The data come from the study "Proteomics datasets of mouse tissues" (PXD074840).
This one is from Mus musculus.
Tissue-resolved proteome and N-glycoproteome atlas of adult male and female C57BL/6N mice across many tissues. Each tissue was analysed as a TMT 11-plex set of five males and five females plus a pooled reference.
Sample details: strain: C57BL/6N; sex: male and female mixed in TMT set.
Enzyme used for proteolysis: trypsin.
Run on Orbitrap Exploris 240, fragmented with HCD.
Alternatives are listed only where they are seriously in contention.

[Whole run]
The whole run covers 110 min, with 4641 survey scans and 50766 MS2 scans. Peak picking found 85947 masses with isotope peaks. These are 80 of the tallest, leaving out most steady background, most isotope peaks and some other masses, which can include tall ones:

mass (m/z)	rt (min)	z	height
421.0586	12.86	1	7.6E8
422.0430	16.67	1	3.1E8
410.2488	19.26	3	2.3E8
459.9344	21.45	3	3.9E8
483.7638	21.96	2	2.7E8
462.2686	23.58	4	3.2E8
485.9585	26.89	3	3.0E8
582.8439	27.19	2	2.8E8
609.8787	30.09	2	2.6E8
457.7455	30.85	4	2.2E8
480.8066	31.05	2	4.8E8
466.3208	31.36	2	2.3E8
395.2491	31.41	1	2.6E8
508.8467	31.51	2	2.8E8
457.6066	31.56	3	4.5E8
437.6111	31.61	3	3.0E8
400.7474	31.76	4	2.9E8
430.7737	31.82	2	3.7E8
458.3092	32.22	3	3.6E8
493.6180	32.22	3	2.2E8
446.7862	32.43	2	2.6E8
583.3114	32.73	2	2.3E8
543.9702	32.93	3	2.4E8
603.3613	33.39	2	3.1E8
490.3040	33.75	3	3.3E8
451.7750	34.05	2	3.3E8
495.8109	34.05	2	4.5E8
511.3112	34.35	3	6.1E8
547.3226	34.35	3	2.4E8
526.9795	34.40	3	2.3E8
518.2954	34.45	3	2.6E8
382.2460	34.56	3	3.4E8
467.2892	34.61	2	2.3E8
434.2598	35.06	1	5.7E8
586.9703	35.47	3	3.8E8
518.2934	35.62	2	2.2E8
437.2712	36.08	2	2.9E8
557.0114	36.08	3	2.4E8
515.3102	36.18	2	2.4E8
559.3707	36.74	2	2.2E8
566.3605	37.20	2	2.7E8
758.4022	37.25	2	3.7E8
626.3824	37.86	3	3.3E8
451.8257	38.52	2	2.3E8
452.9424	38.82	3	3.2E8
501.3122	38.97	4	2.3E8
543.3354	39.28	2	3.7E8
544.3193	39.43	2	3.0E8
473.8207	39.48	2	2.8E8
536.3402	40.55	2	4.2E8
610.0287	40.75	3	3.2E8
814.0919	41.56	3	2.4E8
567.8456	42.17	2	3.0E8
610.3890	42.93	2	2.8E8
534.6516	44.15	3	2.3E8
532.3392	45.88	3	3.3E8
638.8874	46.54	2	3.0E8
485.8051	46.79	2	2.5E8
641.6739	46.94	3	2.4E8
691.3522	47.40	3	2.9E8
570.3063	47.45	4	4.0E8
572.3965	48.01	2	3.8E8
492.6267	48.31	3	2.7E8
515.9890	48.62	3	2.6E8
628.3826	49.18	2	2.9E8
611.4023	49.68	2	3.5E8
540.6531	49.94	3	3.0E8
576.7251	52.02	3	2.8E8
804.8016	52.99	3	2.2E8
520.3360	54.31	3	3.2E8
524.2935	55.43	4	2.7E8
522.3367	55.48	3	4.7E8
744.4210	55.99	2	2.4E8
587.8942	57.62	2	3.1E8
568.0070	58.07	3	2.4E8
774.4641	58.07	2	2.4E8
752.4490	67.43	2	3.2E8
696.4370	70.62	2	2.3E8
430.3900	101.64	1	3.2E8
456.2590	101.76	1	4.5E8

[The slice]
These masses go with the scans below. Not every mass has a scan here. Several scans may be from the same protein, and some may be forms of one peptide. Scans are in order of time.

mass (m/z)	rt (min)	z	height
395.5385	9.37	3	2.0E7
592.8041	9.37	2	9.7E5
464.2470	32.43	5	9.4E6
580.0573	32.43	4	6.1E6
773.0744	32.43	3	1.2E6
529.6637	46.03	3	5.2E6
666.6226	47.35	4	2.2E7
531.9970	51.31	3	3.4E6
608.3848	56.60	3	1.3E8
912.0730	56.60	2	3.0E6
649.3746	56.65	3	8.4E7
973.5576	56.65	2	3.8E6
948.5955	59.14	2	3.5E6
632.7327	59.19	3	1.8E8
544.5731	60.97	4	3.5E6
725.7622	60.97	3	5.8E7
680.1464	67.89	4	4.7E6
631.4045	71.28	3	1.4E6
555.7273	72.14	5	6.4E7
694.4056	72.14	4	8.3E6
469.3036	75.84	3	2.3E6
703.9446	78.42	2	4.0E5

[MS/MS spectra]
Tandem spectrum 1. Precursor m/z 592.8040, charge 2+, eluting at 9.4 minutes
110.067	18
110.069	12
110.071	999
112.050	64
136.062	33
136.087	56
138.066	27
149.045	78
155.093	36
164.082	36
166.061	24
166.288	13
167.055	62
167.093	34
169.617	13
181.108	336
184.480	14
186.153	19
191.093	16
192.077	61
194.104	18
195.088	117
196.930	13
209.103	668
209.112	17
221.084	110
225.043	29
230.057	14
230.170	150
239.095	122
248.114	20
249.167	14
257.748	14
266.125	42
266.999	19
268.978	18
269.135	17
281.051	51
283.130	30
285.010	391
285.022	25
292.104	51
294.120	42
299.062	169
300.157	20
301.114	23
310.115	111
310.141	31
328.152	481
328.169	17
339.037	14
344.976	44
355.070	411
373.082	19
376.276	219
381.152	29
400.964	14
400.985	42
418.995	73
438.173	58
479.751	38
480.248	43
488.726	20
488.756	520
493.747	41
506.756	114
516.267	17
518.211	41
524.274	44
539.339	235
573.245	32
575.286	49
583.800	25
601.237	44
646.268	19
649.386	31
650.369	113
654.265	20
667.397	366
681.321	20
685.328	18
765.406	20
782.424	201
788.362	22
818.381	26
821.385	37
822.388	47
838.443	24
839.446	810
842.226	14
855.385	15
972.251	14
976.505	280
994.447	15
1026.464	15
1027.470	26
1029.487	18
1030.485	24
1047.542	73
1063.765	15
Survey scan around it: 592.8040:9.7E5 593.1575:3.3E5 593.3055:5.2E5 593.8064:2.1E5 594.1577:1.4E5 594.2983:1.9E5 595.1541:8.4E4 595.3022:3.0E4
Best candidate: HAHGDQYK(tmt) (confidence 0.99)
From: Isocitrate dehydrogenase [NADP], mitochondrial (Idh2, P54071)
Peaks accounted for:
  376.276 y1 +K(tmt)
  539.339 y2 +Y
  667.397 y3 +Q
  782.424 y4 +D
  839.446 y5 +G
  976.505 y6 +H
  488.756 y6^2+
  1047.542 y7 +A
  524.274 y7^2+
  209.103 b2 +HA
  518.211 b5 +HGD
  646.268 b6 +Q
  649.386 y3-H2O
  650.369 y3-NH3
  479.751 y6-H2O^2+
  191.093 b2-H2O
  328.152 b3-H2O
  181.108 a2
  583.800 precursor-H2O^2+
  167.093 HG-CO internal
  195.088 HG internal
  266.125 AHG internal
  301.114 GDQ internal
  310.115 HGD internal
  381.152 AHGD internal
  438.173 HGDQ internal
  110.071 imm H
  230.170 tag ion
  480.248 y6-H2O^2+ iso1

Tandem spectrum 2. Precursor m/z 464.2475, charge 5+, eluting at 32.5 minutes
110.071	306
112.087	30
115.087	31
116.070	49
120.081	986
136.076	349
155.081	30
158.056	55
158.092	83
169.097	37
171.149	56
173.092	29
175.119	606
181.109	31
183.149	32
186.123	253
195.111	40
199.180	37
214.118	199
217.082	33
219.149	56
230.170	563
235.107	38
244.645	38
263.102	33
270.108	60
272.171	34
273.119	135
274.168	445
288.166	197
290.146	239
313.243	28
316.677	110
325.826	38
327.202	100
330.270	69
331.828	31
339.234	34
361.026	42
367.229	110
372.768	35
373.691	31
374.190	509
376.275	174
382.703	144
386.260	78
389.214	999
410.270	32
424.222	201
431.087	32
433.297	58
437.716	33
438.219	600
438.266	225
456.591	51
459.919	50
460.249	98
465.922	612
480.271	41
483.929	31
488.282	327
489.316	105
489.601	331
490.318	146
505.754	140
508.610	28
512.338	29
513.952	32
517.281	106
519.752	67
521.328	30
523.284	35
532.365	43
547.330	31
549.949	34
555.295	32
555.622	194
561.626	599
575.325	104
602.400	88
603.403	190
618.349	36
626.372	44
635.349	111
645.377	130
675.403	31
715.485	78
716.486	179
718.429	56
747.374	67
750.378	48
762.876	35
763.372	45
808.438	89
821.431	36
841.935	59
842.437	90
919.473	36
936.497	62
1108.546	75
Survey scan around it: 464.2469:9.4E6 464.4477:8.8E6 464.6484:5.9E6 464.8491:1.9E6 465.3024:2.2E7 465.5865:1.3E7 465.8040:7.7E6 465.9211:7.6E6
Best candidate: (tmt)-HAHGDQYK(tmt)ATDFVVDR (confidence 0.99)
From: Isocitrate dehydrogenase [NADP], mitochondrial (Idh2, P54071)
Peaks accounted for:
  175.119 y1 +R
  290.146 y2 +D
  389.214 y3 +V
  195.111 y3^2+
  488.282 y4 +V
  244.645 y4^2+
  635.349 y5 +F
  750.378 y6 +D
  367.229 b1 +(tmt)-H
  438.266 b2 +A
  575.325 b3 +H
  288.166 b3^2+
  316.677 b4^2+ +G
  747.374 b5 +D
  374.190 b5^2+
  438.219 b6^2+ +Q
  519.752 b7^2+ +Y
  465.922 b8^3+ +K(tmt)
  489.601 b9^3+ +A
  523.284 b10^3+ +T
  841.935 b11^2+ +D
  561.626 b11^3+
  158.092 y1-NH3
  273.119 y2-NH3
  339.234 a1
  410.270 a2
  547.330 a3
  155.081 AT-H2O internal
  173.092 AT internal
  217.082 TD internal
  235.107 DF-CO internal
  263.102 DF internal
  521.328 YK(tmt) internal
  645.377 K(tmt)ATD internal
  110.071 imm H
  112.087 imm R-NH3
  120.081 imm F
  136.076 imm Y
  230.170 tag ion
  842.437 b11^2+ iso1

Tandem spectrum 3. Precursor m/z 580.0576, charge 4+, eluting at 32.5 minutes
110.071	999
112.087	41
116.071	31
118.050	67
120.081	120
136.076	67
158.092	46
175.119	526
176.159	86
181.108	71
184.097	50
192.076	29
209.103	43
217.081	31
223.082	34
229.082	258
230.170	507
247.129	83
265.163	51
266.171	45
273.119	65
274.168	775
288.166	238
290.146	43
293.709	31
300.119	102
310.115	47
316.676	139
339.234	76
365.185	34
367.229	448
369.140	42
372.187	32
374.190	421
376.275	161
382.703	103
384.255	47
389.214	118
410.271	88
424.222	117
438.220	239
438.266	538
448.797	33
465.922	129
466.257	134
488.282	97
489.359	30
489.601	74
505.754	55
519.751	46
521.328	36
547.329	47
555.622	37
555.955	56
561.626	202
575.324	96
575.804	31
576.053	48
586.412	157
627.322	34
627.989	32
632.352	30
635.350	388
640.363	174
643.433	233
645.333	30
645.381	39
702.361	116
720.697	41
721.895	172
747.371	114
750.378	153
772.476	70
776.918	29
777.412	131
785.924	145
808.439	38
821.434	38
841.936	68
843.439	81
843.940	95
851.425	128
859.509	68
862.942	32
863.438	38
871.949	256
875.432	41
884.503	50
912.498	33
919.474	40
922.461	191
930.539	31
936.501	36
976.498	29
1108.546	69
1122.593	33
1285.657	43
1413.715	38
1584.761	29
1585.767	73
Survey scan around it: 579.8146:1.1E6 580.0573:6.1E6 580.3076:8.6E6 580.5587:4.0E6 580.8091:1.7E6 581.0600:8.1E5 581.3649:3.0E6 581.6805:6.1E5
Same neutral mass as scan 2, at another charge and at about the same time. Shared peaks include that scan's b11^2+, b11^3+, y1, y2, y3, y4, y5 and y6.
Best candidate: (tmt)-HAHGDQYK(tmt)ATDFVVDR (confidence 0.99)
From: Isocitrate dehydrogenase [NADP], mitochondrial (Idh2, P54071)
Peaks accounted for:
  175.119 y1 +R
  290.146 y2 +D
  389.214 y3 +V
  488.282 y4 +V
  635.350 y5 +F
  750.378 y6 +D
  851.425 y7 +T
  922.461 y8 +A
  640.363 y9^2+ +K(tmt)
  721.895 y10^2+ +Y
  785.924 y11^2+ +Q
  843.439 y12^2+ +D
  871.949 y13^2+ +G
  627.322 y14^3+ +H
  367.229 b1 +(tmt)-H
  438.266 b2 +A
  575.324 b3 +H
  288.166 b3^2+
  632.352 b4 +G
  316.676 b4^2+
  747.371 b5 +D
  374.190 b5^2+
  875.432 b6 +Q
  438.220 b6^2+
  519.751 b7^2+ +Y
  465.922 b8^3+ +K(tmt)
  489.601 b9^3+ +A
  841.936 b11^2+ +TD
  561.626 b11^3+
  158.092 y1-NH3
  273.119 y2-NH3
  372.187 y3-NH3
  776.918 y11-H2O^2+
  777.412 y11-NH3^2+
  862.942 y13-H2O^2+
  863.438 y13-NH3^2+
  365.185 b5-H2O^2+
  339.234 a1
  410.271 a2
  547.329 a3
  575.804 precursor-NH3^4+
  181.108 AH-CO internal
  209.103 AH internal
  217.081 TD internal
  310.115 HGD internal
  521.328 YK(tmt) internal
  110.071 imm H
  112.087 imm R-NH3
  120.081 imm F
  136.076 imm Y
  230.170 tag ion
  466.257 b8^3+ iso1
  576.053 precursor-NH3^4+ iso1
  843.940 y12^2+ iso1

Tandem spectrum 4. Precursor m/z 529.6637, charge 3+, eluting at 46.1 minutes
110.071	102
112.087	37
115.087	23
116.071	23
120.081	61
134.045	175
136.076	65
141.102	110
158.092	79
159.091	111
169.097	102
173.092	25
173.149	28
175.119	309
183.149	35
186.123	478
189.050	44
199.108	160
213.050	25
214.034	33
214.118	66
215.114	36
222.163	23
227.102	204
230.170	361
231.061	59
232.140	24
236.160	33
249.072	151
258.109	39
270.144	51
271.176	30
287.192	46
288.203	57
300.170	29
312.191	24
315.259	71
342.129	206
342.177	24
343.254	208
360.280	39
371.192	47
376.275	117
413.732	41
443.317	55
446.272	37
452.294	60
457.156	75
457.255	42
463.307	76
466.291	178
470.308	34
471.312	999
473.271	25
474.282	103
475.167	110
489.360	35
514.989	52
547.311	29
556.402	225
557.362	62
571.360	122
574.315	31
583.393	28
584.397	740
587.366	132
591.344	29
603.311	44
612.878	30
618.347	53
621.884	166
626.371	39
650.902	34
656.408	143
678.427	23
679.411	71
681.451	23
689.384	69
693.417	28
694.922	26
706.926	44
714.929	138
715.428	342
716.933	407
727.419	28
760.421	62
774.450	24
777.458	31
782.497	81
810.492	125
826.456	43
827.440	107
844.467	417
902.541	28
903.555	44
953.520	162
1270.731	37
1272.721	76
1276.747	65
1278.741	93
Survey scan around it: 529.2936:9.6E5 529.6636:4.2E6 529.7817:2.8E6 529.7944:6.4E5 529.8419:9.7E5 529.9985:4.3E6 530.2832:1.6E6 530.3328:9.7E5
Best candidate: (tmt)-GWTK(tmt)PITIGR (confidence 0.90)
From: Isocitrate dehydrogenase [NADP], mitochondrial (Idh2, P54071)
Peaks accounted for:
  175.119 y1 +R
  232.140 y2 +G
  446.272 y4 +TI
  656.408 y6 +PI
  650.902 y9^2+ +WTK(tmt)
  287.192 b1 +(tmt)-G
  473.271 b2 +W
  574.315 b3 +T
  466.291 b4^2+ +K(tmt)
  571.360 b6^2+ +PI
  621.884 b7^2+ +T
  678.427 b8^2+ +I
  158.092 y1-NH3
  215.114 y2-NH3
  271.176 y5-H2O^2+
  612.878 b7-H2O^2+
  112.087 imm R-NH3
  159.091 imm W
  230.170 tag ion

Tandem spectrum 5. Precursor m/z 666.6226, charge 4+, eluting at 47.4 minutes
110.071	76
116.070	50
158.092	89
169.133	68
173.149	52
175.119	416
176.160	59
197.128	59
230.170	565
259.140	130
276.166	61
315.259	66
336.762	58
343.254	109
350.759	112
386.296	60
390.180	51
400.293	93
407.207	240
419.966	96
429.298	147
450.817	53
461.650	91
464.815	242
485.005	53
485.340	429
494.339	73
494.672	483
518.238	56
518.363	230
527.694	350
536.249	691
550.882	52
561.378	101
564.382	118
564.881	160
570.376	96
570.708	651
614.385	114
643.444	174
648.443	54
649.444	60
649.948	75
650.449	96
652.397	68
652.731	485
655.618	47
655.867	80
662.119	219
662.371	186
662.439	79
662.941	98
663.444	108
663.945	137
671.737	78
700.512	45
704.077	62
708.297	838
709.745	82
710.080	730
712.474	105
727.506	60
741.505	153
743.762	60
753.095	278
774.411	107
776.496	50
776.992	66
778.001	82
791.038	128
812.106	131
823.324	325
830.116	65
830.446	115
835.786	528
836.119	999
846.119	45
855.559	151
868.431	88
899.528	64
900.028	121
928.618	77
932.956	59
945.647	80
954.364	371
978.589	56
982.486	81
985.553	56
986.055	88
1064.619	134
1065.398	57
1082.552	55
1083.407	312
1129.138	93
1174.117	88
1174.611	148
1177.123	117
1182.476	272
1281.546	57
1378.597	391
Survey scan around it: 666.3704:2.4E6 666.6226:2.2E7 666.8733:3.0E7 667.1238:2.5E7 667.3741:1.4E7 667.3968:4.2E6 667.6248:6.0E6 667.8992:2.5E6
Best candidate: (tmt)-IK(tmt)VEK(tmt)PVVEMDGDEMTR (confidence 0.99)
From: Isocitrate dehydrogenase [NADP], mitochondrial (Idh2, P54071)
Peaks accounted for:
  175.119 y1 +R
  276.166 y2 +T
  407.207 y3 +M
  536.249 y4 +E
  708.297 y6 +GD
  823.324 y7 +D
  954.364 y8 +M
  1083.407 y9 +E
  1182.476 y10 +V
  1281.546 y11 +V
  1378.597 y12 +P
  868.431 y13^2+ +K(tmt)
  932.956 y14^2+ +E
  982.486 y15^2+ +V
  774.411 y16^3+ +K(tmt)
  343.254 b1 +(tmt)-I
  700.512 b2 +K(tmt)
  350.759 b2^2+
  400.293 b3^2+ +V
  928.618 b4 +E
  464.815 b4^2+
  643.444 b5^2+ +K(tmt)
  429.298 b5^3+
  461.650 b6^3+ +P
  741.505 b7^2+ +V
  494.672 b7^3+
  791.038 b8^2+ +V
  527.694 b8^3+
  855.559 b9^2+ +E
  570.708 b9^3+
  614.385 b10^3+ +M
  978.589 b11^2+ +D
  652.731 b11^3+
  671.737 b12^3+ +G
  1064.619 b13^2+ +D
  710.080 b13^3+
  1129.138 b14^2+ +E
  753.095 b14^3+
  158.092 y1-NH3
  259.140 y2-NH3
  390.180 y3-NH3
  518.238 y4-H2O
  1065.398 y9-H2O
  315.259 a1
  662.119 precursor-H2O^4+
  662.371 precursor-NH3^4+
  169.133 PV-CO internal
  197.128 PV internal
  230.170 tag ion

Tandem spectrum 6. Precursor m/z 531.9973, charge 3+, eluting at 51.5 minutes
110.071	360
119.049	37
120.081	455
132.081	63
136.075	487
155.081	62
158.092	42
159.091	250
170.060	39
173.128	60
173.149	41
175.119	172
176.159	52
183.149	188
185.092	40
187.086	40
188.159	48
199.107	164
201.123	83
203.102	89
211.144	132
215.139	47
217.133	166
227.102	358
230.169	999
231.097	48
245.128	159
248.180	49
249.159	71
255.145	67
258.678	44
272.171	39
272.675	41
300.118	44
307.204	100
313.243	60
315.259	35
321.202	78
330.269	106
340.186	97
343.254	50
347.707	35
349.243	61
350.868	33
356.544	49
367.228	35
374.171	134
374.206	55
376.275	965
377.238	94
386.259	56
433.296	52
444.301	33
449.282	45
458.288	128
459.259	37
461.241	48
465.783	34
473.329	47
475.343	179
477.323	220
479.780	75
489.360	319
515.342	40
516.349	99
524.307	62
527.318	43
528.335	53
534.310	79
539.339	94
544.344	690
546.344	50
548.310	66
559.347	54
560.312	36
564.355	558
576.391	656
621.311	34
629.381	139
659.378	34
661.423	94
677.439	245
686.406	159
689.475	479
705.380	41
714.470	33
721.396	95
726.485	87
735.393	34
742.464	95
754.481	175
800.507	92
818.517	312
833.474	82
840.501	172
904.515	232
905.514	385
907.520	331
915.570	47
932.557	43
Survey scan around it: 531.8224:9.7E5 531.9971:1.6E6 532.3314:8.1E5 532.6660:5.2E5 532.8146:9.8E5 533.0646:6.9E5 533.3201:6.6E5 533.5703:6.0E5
Best candidate: K(tmt)WPLYLSTK(tmt) (confidence 0.95)
From: Isocitrate dehydrogenase [NADP], mitochondrial (Idh2, P54071)
Peaks accounted for:
  376.275 y1 +K(tmt)
  477.323 y2 +T
  564.355 y3 +S
  677.439 y4 +L
  840.501 y5 +Y
  544.344 b2 +K(tmt)W
  272.675 b2^2+
  321.202 b3^2+ +P
  754.481 b4 +L
  546.344 y3-H2O
  527.318 b2-NH3
  330.269 a1
  516.349 a2
  726.485 a4
  374.206 PLY internal
  136.075 imm Y
  159.091 imm W
  230.169 tag ion

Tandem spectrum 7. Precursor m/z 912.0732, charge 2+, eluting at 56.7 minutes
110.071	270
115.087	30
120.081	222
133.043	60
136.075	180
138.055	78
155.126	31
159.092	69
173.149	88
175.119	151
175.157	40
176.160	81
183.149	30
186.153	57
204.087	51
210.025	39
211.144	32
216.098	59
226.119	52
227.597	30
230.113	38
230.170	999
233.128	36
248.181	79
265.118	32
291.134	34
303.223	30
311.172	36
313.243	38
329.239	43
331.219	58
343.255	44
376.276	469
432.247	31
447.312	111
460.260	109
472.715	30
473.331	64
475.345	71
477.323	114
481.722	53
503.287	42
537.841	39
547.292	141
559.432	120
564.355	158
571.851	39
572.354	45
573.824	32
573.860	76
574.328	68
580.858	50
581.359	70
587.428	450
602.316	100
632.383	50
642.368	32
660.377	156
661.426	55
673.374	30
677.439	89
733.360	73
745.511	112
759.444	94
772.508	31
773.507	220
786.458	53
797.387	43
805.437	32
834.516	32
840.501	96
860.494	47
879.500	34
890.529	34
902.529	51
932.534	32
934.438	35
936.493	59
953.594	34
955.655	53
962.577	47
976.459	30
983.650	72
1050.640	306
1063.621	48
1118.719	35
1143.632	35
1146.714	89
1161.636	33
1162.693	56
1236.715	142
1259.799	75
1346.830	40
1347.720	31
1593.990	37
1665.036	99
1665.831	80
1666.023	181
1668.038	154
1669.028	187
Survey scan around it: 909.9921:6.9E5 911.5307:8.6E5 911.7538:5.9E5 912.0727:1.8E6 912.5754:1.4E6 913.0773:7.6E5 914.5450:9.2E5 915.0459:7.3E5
Against scan 6, the neutral mass is about 229.16 Da heavier. Shared peaks include that scan's y1, y2, y3, y4 and y5. Moved by the same mass: scan 6's b2 to 773.507, b4 to 983.650.
Best candidate: (tmt)-K(tmt)WPLYLSTK(tmt) (confidence 0.99)
From: Isocitrate dehydrogenase [NADP], mitochondrial (Idh2, P54071)
Peaks accounted for:
  376.276 y1 +K(tmt)
  477.323 y2 +T
  564.355 y3 +S
  677.439 y4 +L
  840.501 y5 +Y
  953.594 y6 +L
  1050.640 y7 +P
  1236.715 y8 +W
  587.428 b1 +(tmt)-K(tmt)
  773.507 b2 +W
  983.650 b4 +PL
  1146.714 b5 +Y
  573.860 b5^2+
  1259.799 b6 +L
  1346.830 b7 +S
  559.432 a1
  745.511 a2
  955.655 a4
  1118.719 a5
  574.328 PLYLS internal
  136.075 imm Y
  159.092 imm W
  230.170 tag ion

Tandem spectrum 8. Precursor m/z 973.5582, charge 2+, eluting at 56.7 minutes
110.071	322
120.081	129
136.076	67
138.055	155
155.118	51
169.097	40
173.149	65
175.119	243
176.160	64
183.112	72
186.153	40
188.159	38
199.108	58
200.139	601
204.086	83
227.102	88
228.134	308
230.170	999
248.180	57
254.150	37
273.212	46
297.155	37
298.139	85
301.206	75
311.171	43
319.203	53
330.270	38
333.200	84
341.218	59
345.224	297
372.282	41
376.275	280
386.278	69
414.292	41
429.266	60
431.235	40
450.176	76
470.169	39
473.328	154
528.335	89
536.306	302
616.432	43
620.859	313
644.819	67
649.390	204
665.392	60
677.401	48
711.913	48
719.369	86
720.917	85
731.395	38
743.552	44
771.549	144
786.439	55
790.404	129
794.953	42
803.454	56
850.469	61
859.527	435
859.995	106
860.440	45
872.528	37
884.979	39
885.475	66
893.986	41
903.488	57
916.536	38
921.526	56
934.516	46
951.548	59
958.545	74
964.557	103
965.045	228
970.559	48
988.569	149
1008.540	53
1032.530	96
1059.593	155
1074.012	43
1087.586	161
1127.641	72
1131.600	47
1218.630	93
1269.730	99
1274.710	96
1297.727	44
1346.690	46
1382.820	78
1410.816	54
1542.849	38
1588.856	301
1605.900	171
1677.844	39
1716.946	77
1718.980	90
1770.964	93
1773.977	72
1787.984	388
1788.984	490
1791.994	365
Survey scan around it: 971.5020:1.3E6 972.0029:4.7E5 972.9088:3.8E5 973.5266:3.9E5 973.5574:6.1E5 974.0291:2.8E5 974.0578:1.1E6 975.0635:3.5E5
Best candidate: NILGGTVFREPIIC(cam)K(tmt) (confidence 0.99)
From: Isocitrate dehydrogenase [NADP], mitochondrial (Idh2, P54071)
Peaks accounted for:
  376.275 y1 +K(tmt)
  536.306 y2 +C(cam)
  649.390 y3 +I
  859.527 y5 +PI
  988.569 y6 +E
  1605.900 y12
  803.454 y12^2+
  1718.980 y13 +L
  859.995 y13^2+
  916.536 y14^2+ +I
  228.134 b2 +NI
  341.218 b3 +L
  958.545 b9
  1087.586 b10 +E
  1297.727 b12 +PI
  1410.816 b13 +I
  970.559 y6-H2O
  1127.641 y7-NH3
  1274.710 y8-NH3
  1588.856 y12-NH3
  200.139 a2
  1059.593 a10
  1269.730 a12
  1382.820 a13
  964.557 precursor-H2O^2+
  965.045 precursor-NH3^2+
  120.081 imm F
  230.170 tag ion

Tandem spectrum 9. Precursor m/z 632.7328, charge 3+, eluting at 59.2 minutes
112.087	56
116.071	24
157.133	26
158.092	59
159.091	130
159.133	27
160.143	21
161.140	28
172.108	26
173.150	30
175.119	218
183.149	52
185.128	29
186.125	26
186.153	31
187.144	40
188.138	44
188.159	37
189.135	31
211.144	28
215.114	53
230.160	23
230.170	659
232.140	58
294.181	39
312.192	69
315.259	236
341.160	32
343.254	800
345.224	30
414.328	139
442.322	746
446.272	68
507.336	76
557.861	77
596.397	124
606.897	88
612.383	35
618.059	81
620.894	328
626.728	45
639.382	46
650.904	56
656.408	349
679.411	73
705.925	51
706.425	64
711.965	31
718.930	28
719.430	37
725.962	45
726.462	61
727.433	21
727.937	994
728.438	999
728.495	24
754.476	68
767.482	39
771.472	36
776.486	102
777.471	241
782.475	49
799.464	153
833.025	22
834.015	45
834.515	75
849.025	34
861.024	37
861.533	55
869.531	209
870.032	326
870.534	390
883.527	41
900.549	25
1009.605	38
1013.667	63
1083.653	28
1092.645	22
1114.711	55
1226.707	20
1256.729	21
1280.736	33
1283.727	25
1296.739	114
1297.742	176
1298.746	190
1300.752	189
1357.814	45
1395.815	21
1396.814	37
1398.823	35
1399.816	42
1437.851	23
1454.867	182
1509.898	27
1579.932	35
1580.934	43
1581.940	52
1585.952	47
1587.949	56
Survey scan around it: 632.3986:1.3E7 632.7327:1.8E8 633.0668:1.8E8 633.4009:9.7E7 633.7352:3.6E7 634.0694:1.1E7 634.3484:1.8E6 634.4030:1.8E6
Against scan 4, this peptide measures about 309.21 Da heavier. Shared peaks include scan 4's y1, y2, y4, y6 and y9^2+. Shifted by that mass, divided by the ion's charge: that scan's b1 to 596.397 (b4 here), b2 to 782.475 (b5 here), b3 to 883.527 (b6 here), b4^2+ to 620.894 (b7^2+ here), b6^2+ to 725.962 (b9^2+ here).
Best candidate: (tmt)-LVPGWTK(tmt)PITIGR (confidence 0.99)
From: Isocitrate dehydrogenase [NADP], mitochondrial (Idh2, P54071)
Peaks accounted for:
  175.119 y1 +R
  232.140 y2 +G
  345.224 y3 +I
  446.272 y4 +T
  656.408 y6 +PI
  1013.667 y7 +K(tmt)
  507.336 y7^2+
  1114.711 y8 +T
  557.861 y8^2+
  650.904 y9^2+ +W
  1357.814 y10 +G
  679.411 y10^2+
  1454.867 y11 +P
  727.937 y11^2+
  777.471 y12^2+ +V
  343.254 b1 +(tmt)-L
  442.322 b2 +V
  596.397 b4 +PG
  782.475 b5 +W
  883.527 b6 +T
  620.894 b7^2+ +K(tmt)
  725.962 b9^2+ +PI
  776.486 b10^2+ +T
  833.025 b11^2+ +I
  861.533 b12^2+ +G
  158.092 y1-NH3
  215.114 y2-NH3
  639.382 y6-NH3
  1437.851 y11-NH3
  718.930 y11-H2O^2+
  719.430 y11-NH3^2+
  612.383 b7-NH3^2+
  767.482 b10-H2O^2+
  315.259 a1
  414.328 a2
  754.476 a5
  626.728 precursor-H2O^3+
  183.149 PI-CO internal
  211.144 PI internal
  294.181 PIT-H2O internal
  312.192 PIT internal
  341.160 PGW internal
  799.464 PGWTK(tmt) internal
  112.087 imm R-NH3
  159.091 imm W
  230.170 tag ion
  726.462 b9^2+ iso1
  728.438 y11^2+ iso1

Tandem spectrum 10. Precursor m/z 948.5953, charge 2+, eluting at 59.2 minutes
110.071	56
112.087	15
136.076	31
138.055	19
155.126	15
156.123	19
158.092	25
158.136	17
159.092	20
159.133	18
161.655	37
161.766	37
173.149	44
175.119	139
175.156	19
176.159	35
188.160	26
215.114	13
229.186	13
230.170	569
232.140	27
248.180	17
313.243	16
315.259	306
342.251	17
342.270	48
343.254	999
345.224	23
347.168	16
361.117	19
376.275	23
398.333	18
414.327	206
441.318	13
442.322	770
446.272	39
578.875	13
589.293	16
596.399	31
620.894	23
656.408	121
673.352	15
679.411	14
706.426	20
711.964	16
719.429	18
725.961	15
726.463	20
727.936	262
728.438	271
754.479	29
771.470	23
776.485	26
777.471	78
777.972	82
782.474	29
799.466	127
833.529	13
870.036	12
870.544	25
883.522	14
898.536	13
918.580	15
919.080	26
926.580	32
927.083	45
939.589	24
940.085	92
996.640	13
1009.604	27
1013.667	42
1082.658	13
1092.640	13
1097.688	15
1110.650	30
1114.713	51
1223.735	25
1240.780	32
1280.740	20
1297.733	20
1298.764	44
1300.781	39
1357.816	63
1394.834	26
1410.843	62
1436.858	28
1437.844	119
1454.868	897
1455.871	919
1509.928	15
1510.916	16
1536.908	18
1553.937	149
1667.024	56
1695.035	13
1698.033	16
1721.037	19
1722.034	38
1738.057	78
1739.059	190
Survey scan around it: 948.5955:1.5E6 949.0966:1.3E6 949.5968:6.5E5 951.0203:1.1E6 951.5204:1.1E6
Same neutral mass as scan 9, at another charge and at about the same time. The peaks in common include scan 9's y6, y7, y8, y10, y10^2+, y11, y11^2+ and y12^2+.
Best candidate: (tmt)-LVPGWTK(tmt)PITIGR (confidence 0.99)
From: Isocitrate dehydrogenase [NADP], mitochondrial (Idh2, P54071)
Peaks accounted for:
  175.119 y1 +R
  232.140 y2 +G
  345.224 y3 +I
  446.272 y4 +T
  656.408 y6 +PI
  1013.667 y7 +K(tmt)
  1114.713 y8 +T
  1300.781 y9 +W
  1357.816 y10 +G
  679.411 y10^2+
  1454.868 y11 +P
  727.936 y11^2+
  1553.937 y12 +V
  777.471 y12^2+
  343.254 b1 +(tmt)-L
  442.322 b2 +V
  596.399 b4 +PG
  782.474 b5 +W
  883.522 b6 +T
  1240.780 b7 +K(tmt)
  620.894 b7^2+
  725.961 b9^2+ +PI
  776.485 b10^2+ +T
  158.092 y1-NH3
  215.114 y2-NH3
  996.640 y7-NH3
  1097.688 y8-NH3
  1436.858 y11-H2O
  1437.844 y11-NH3
  719.429 y11-NH3^2+
  1536.908 y12-NH3
  315.259 a1
  414.327 a2
  754.479 a5
  939.589 precursor-H2O^2+
  940.085 precursor-NH3^2+
  799.466 PGWTK(tmt) internal
  112.087 imm R-NH3
  159.092 imm W
  230.170 tag ion
  726.463 b9^2+ iso1
  728.438 y11^2+ iso1
  777.972 y12^2+ iso1
  1455.871 y11 iso1

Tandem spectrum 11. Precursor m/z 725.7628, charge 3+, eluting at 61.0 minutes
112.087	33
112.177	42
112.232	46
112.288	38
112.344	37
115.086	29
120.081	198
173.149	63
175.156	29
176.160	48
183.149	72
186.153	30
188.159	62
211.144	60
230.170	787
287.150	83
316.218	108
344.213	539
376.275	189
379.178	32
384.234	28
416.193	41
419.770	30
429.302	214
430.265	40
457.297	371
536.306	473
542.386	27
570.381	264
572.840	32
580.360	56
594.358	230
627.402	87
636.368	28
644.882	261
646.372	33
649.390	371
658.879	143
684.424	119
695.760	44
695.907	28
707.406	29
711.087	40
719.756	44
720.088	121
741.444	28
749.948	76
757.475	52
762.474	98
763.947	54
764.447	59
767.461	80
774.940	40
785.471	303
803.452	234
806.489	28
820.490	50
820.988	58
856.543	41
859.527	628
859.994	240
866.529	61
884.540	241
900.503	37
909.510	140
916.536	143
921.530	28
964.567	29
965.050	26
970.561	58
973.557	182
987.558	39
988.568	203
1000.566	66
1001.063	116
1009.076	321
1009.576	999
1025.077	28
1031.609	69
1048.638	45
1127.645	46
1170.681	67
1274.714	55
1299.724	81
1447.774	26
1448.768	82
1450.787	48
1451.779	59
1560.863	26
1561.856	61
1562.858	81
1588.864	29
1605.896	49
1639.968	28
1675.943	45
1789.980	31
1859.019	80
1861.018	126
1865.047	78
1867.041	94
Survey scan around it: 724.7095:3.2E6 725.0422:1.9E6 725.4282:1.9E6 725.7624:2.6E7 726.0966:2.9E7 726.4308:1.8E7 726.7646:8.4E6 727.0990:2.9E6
Compared with scan 8, the neutral mass is about 229.16 Da heavier. Recurring here: scan 8's y2, y3, y5, y6, y12, y12^2+, y13^2+ and y14^2+. Shifted by that mass: scan 8's b2 to 457.297, b3 to 570.381, b13 to 1639.968.
Best candidate: (tmt)-NILGGTVFREPIIC(cam)K(tmt) (confidence 0.99)
From: Isocitrate dehydrogenase [NADP], mitochondrial (Idh2, P54071)
Peaks accounted for:
  376.275 y1 +K(tmt)
  536.306 y2 +C(cam)
  649.390 y3 +I
  762.474 y4 +I
  859.527 y5 +P
  430.265 y5^2+
  988.568 y6 +E
  572.840 y7^2+ +R
  646.372 y8^2+ +F
  695.907 y9^2+ +V
  774.940 y11^2+ +GT
  1605.896 y12 +G
  803.452 y12^2+
  859.994 y13^2+ +L
  916.536 y14^2+ +I
  344.213 b1 +(tmt)-N
  457.297 b2 +I
  570.381 b3 +L
  627.402 b4 +G
  684.424 b5 +G
  785.471 b6 +T
  884.540 b7 +V
  1031.609 b8 +F
  594.358 b9^2+ +R
  658.879 b10^2+ +E
  707.406 b11^2+ +P
  763.947 b12^2+ +I
  1639.968 b13 +I
  820.490 b13^2+
  900.503 b14^2+ +C(cam)
  970.561 y6-H2O
  1127.645 y7-NH3
  1274.714 y8-NH3
  1588.864 y12-NH3
  767.461 b6-H2O
  866.529 b7-H2O
  1170.681 b9-NH3
  1299.724 b10-NH3
  316.218 a1
  429.302 a2
  542.386 a3
  757.475 a6
  856.543 a7
  719.756 precursor-H2O^3+
  720.088 precursor-NH3^3+
  183.149 PI-CO internal
  211.144 PI internal
  112.087 imm R-NH3
  120.081 imm F
  230.170 tag ion
  764.447 b12^2+ iso1
  820.988 b13^2+ iso1

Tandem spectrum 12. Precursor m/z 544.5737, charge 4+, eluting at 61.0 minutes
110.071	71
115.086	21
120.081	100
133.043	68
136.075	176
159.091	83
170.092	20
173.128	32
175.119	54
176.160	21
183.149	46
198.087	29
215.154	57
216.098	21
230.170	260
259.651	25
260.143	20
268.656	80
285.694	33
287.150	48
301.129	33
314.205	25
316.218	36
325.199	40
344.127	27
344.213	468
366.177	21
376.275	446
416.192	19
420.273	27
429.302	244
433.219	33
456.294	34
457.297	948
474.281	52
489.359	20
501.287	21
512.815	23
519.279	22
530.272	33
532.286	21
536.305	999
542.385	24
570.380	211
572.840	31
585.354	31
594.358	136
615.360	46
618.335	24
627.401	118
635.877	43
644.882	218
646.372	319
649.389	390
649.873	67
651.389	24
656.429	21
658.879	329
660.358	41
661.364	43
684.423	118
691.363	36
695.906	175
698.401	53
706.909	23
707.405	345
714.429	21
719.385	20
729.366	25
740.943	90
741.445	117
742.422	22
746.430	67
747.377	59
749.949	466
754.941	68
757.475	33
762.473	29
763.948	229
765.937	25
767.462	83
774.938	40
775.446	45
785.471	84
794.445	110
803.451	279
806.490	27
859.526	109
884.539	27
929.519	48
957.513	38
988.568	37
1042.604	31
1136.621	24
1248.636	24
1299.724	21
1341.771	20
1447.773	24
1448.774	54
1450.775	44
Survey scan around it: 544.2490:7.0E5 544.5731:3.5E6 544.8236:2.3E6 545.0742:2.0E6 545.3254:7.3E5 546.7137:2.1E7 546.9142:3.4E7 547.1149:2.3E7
Same neutral mass as scan 11, in a different charge state and at about the same time. Recurring here: that scan's y4, y5, y6, y7^2+, y8^2+, y9^2+, y11^2+ and y12^2+.
Best candidate: (tmt)-NILGGTVFREPIIC(cam)K(tmt) (confidence 0.99)
From: Isocitrate dehydrogenase [NADP], mitochondrial (Idh2, P54071)
Peaks accounted for:
  376.275 y1 +K(tmt)
  536.305 y2 +C(cam)
  268.656 y2^2+
  649.389 y3 +I
  325.199 y3^2+
  762.473 y4 +I
  859.526 y5 +P
  988.568 y6 +E
  572.840 y7^2+ +R
  646.372 y8^2+ +F
  695.906 y9^2+ +V
  746.430 y10^2+ +T
  774.938 y11^2+ +G
  803.451 y12^2+ +G
  344.213 b1 +(tmt)-N
  457.297 b2 +I
  570.380 b3 +L
  627.401 b4 +G
  684.423 b5 +G
  785.471 b6 +T
  884.539 b7 +V
  594.358 b9^2+ +FR
  658.879 b10^2+ +E
  707.405 b11^2+ +P
  763.948 b12^2+ +I
  519.279 y2-NH3
  260.143 y2-NH3^2+
  765.937 y11-H2O^2+
  794.445 y12-H2O^2+
  767.462 b6-H2O
  585.354 b9-H2O^2+
  1299.724 b10-NH3
  649.873 b10-H2O^2+
  698.401 b11-H2O^2+
  754.941 b12-H2O^2+
  316.218 a1
  429.302 a2
  542.385 a3
  656.429 a5
  757.475 a6
  198.087 GGT-H2O internal
  216.098 GGT internal
  433.219 FRE internal
  530.272 FREP internal
  532.286 VFRE internal
  120.081 imm F
  133.043 imm C(cam)
  230.170 tag ion
  775.446 y11^2+ iso1

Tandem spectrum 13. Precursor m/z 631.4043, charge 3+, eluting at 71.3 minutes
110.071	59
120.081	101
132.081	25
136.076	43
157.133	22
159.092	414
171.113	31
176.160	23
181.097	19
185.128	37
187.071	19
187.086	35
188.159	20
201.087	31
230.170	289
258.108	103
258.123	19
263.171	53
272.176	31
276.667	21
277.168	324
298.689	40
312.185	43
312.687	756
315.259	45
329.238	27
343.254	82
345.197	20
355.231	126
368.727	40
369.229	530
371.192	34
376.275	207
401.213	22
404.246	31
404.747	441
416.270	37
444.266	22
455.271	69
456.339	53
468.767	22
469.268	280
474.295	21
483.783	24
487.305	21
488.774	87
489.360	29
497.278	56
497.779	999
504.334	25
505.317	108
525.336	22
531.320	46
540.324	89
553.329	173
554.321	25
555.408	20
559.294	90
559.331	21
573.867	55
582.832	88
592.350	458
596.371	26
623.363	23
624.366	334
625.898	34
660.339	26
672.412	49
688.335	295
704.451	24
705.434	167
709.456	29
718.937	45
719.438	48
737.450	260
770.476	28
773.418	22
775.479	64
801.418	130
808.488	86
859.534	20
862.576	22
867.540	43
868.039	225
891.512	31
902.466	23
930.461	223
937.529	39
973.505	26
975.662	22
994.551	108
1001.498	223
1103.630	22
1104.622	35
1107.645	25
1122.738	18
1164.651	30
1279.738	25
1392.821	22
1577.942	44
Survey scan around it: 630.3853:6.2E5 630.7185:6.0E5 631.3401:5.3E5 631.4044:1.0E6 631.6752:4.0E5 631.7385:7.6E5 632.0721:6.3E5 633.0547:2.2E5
Best candidate: (tmt)-IIWQFIK(tmt)EK(tmt) (confidence 0.90)
From: Isocitrate dehydrogenase [NADP], mitochondrial (Idh2, P54071)
Peaks accounted for:
  376.275 y1 +K(tmt)
  505.317 y2 +E
  862.576 y3 +K(tmt)
  975.662 y4 +I
  1122.738 y5 +F
  625.898 y6^2+ +Q
  718.937 y7^2+ +W
  775.479 y8^2+ +I
  343.254 b1 +(tmt)-I
  456.339 b2 +I
  770.476 b4 +WQ
  487.305 y2-H2O
  315.259 a1
  120.081 imm F
  159.092 imm W
  230.170 tag ion
  719.438 y7^2+ iso1
Another precursor seems to contribute: (tmt)-DVDEIEAWISEK(tmt) (3+), giving b2 444.266, b3 559.294, y3 592.350, b4 688.335, y4 705.434, b5 801.418, y5 891.512, b6 930.461, b7 1001.498

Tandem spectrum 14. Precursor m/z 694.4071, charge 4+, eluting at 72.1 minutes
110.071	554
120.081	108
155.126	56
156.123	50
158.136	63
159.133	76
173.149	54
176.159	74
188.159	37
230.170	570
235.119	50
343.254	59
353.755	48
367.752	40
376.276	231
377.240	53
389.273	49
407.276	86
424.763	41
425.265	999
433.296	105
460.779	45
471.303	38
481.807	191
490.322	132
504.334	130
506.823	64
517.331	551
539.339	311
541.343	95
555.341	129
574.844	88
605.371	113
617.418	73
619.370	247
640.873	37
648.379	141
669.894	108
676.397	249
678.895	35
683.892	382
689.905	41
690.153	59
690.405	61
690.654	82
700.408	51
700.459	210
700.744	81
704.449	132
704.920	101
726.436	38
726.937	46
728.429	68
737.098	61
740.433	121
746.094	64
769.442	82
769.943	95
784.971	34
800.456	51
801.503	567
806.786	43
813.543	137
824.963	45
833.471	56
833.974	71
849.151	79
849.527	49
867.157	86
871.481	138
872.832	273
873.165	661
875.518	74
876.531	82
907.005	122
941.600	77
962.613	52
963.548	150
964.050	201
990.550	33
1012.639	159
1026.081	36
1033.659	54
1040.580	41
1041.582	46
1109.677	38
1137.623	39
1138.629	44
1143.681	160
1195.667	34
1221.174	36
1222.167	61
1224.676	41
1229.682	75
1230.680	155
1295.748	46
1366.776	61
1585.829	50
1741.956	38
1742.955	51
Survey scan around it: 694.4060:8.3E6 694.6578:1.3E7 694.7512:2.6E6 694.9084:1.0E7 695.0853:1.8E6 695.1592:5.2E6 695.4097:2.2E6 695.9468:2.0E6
Best candidate: (tmt)-FK(tmt)DIFQEIFDK(tmt)HYK(tmt) (confidence 0.99)
From: Isocitrate dehydrogenase [NADP], mitochondrial (Idh2, P54071)
Peaks accounted for:
  376.276 y1 +K(tmt)
  539.339 y2 +Y
  676.397 y3 +H
  1033.659 y4 +K(tmt)
  517.331 y4^2+
  574.844 y5^2+ +D
  1295.748 y6 +F
  648.379 y6^2+
  704.920 y7^2+ +I
  769.442 y8^2+ +E
  833.471 y9^2+ +Q
  907.005 y10^2+ +F
  963.548 y11^2+ +I
  377.240 b1 +(tmt)-F
  367.752 b2^2+ +K(tmt)
  849.527 b3 +D
  425.265 b3^2+
  962.613 b4 +I
  481.807 b4^2+
  1109.677 b5 +F
  555.341 b5^2+
  619.370 b6^2+ +Q
  1366.776 b7 +E
  683.892 b7^2+
  740.433 b8^2+ +I
  1741.956 b10 +FD
  871.481 b10^2+
  700.408 b11^3+ +K(tmt)
  746.094 b12^3+ +H
  800.456 b13^3+ +Y
  824.963 y9-NH3^2+
  689.905 precursor-H2O^4+
  690.153 precursor-NH3^4+
  110.071 imm H
  120.081 imm F
  230.170 tag ion
  690.405 precursor-NH3^4+ iso1
  690.654 precursor-NH3^4+ iso2
  700.744 b11^3+ iso1
  769.943 y8^2+ iso1
  833.974 y9^2+ iso1
  964.050 y11^2+ iso1
  1742.955 b10 iso1
Another precursor seems to contribute: (tmt)-LFPLIQAMHPSLAGK(tmt) (3+), giving y2 433.296, b2 490.322, y3 504.334, y4 617.418, b4 700.459, y5 704.449, y6 801.503, b5 813.543, b6 941.600, b7 1012.639, b8 1143.681

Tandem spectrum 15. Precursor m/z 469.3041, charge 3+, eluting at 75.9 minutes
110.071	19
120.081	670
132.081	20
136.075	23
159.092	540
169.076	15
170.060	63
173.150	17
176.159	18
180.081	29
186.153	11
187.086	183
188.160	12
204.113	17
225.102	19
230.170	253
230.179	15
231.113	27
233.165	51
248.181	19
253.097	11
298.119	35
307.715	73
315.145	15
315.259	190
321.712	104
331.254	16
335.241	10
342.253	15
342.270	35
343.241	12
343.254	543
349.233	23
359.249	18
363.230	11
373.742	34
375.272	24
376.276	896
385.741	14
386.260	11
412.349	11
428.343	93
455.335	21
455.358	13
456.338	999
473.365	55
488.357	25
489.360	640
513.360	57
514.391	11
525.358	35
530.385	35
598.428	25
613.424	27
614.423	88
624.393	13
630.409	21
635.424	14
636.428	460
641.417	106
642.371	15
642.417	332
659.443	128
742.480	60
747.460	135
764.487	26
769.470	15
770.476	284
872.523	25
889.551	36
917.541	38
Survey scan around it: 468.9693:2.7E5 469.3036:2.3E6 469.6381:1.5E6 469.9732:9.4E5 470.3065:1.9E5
Against scan 13, the neutral mass is about 486.30 Da lighter. Shared peaks include that scan's b1, b2, b4 and y1. Moved by the same mass: that scan's y4 to 489.360 (y2 here), y5 to 636.428 (y3 here).
Best candidate: (tmt)-IIWQFIK(tmt) (confidence 0.99)
From: Isocitrate dehydrogenase [NADP], mitochondrial (Idh2, P54071) (or a close relative)
Peaks accounted for:
  376.276 y1 +K(tmt)
  489.360 y2 +I
  636.428 y3 +F
  764.487 y4 +Q
  343.254 b1 +(tmt)-I
  456.338 b2 +I
  642.417 b3 +W
  770.476 b4 +Q
  917.541 b5 +F
  359.249 y1-NH3
  747.460 y4-NH3
  315.259 a1
  428.343 a2
  614.423 a3
  742.480 a4
  889.551 a5
  315.145 WQ internal
  120.081 imm F
  159.092 imm W
  230.170 tag ion

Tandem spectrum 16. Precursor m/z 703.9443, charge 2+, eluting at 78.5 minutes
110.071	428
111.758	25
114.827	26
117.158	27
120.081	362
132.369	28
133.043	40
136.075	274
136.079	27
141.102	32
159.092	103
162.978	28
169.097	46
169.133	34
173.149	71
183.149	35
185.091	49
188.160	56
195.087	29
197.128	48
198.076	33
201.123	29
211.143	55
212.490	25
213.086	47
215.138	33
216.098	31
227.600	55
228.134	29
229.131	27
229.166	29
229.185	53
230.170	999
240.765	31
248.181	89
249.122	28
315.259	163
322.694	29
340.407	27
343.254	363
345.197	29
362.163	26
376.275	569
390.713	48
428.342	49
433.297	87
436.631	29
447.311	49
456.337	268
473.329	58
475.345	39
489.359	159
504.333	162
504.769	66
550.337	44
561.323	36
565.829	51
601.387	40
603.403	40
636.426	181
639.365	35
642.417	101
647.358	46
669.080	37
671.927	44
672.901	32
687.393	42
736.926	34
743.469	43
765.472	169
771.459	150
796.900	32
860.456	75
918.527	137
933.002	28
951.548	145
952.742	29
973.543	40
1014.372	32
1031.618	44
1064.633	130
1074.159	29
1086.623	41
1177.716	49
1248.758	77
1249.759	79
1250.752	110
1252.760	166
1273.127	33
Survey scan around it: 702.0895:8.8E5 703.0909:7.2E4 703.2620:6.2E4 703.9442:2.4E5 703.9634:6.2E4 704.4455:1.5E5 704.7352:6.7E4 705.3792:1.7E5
Relative to scan 15, the neutral mass is about 0.98 Da heavier. Recurring here: that scan's b1, b2, b3, y1, y2 and y3. Moved by the same mass: that scan's b4 to 771.459, b5 to 918.527, y4 to 765.472.
Best candidate: (tmt)-IIWQ(deam)FIK(tmt) (confidence 0.99)
From: Isocitrate dehydrogenase [NADP], mitochondrial (Idh2, P54071) (or a close relative)
Peaks accounted for:
  376.275 y1 +K(tmt)
  489.359 y2 +I
  636.426 y3 +F
  765.472 y4 +Q(deam)
  951.548 y5 +W
  1064.633 y6 +I
  343.254 b1 +(tmt)-I
  456.337 b2 +I
  642.417 b3 +W
  771.459 b4 +Q(deam)
  918.527 b5 +F
  1031.618 b6 +I
  315.259 a1
  428.342 a2
  743.469 a4
  120.081 imm F
  159.092 imm W
  230.170 tag ion

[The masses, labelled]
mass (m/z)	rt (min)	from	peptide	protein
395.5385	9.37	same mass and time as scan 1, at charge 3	HAHGDQYK(tmt)	Idh2
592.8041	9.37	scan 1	HAHGDQYK(tmt)	Idh2
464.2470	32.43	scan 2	(tmt)-HAHGDQYK(tmt)ATDFVVDR	Idh2
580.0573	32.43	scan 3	(tmt)-HAHGDQYK(tmt)ATDFVVDR	Idh2
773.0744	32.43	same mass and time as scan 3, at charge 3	(tmt)-HAHGDQYK(tmt)ATDFVVDR	Idh2
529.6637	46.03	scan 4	(tmt)-GWTK(tmt)PITIGR	Idh2
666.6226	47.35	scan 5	(tmt)-IK(tmt)VEK(tmt)PVVEMDGDEMTR	Idh2
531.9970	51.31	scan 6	K(tmt)WPLYLSTK(tmt)	Idh2
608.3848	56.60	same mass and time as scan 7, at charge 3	(tmt)-K(tmt)WPLYLSTK(tmt)	Idh2
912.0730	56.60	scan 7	(tmt)-K(tmt)WPLYLSTK(tmt)	Idh2
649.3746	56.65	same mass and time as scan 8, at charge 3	NILGGTVFREPIIC(cam)K(tmt)	Idh2
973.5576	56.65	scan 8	NILGGTVFREPIIC(cam)K(tmt)	Idh2
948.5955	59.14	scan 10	(tmt)-LVPGWTK(tmt)PITIGR	Idh2
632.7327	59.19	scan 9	(tmt)-LVPGWTK(tmt)PITIGR	Idh2
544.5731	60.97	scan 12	(tmt)-NILGGTVFREPIIC(cam)K(tmt)	Idh2
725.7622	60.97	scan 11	(tmt)-NILGGTVFREPIIC(cam)K(tmt)	Idh2
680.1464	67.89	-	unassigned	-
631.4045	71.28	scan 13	(tmt)-IIWQFIK(tmt)EK(tmt)	Idh2
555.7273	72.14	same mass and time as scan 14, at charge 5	(tmt)-FK(tmt)DIFQEIFDK(tmt)HYK(tmt)	Idh2
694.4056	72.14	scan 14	(tmt)-FK(tmt)DIFQEIFDK(tmt)HYK(tmt)	Idh2
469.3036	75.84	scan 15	(tmt)-IIWQFIK(tmt)	Idh2 (or a close relative)
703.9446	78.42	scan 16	(tmt)-IIWQ(deam)FIK(tmt)	Idh2 (or a close relative)

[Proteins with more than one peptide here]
- Scans 1, 2, 3, 4, 5, 6, 7, 8, 9, 10, 11, 12, 13, 14, 15 and 16: 10 peptides of Isocitrate dehydrogenase [NADP], mitochondrial (Idh2, P54071). These scans cover residues 44-69, 141-155, 160-188, 243-251 and 262-275 of its 452 residues. 1 of the peptides could also come from a close relative.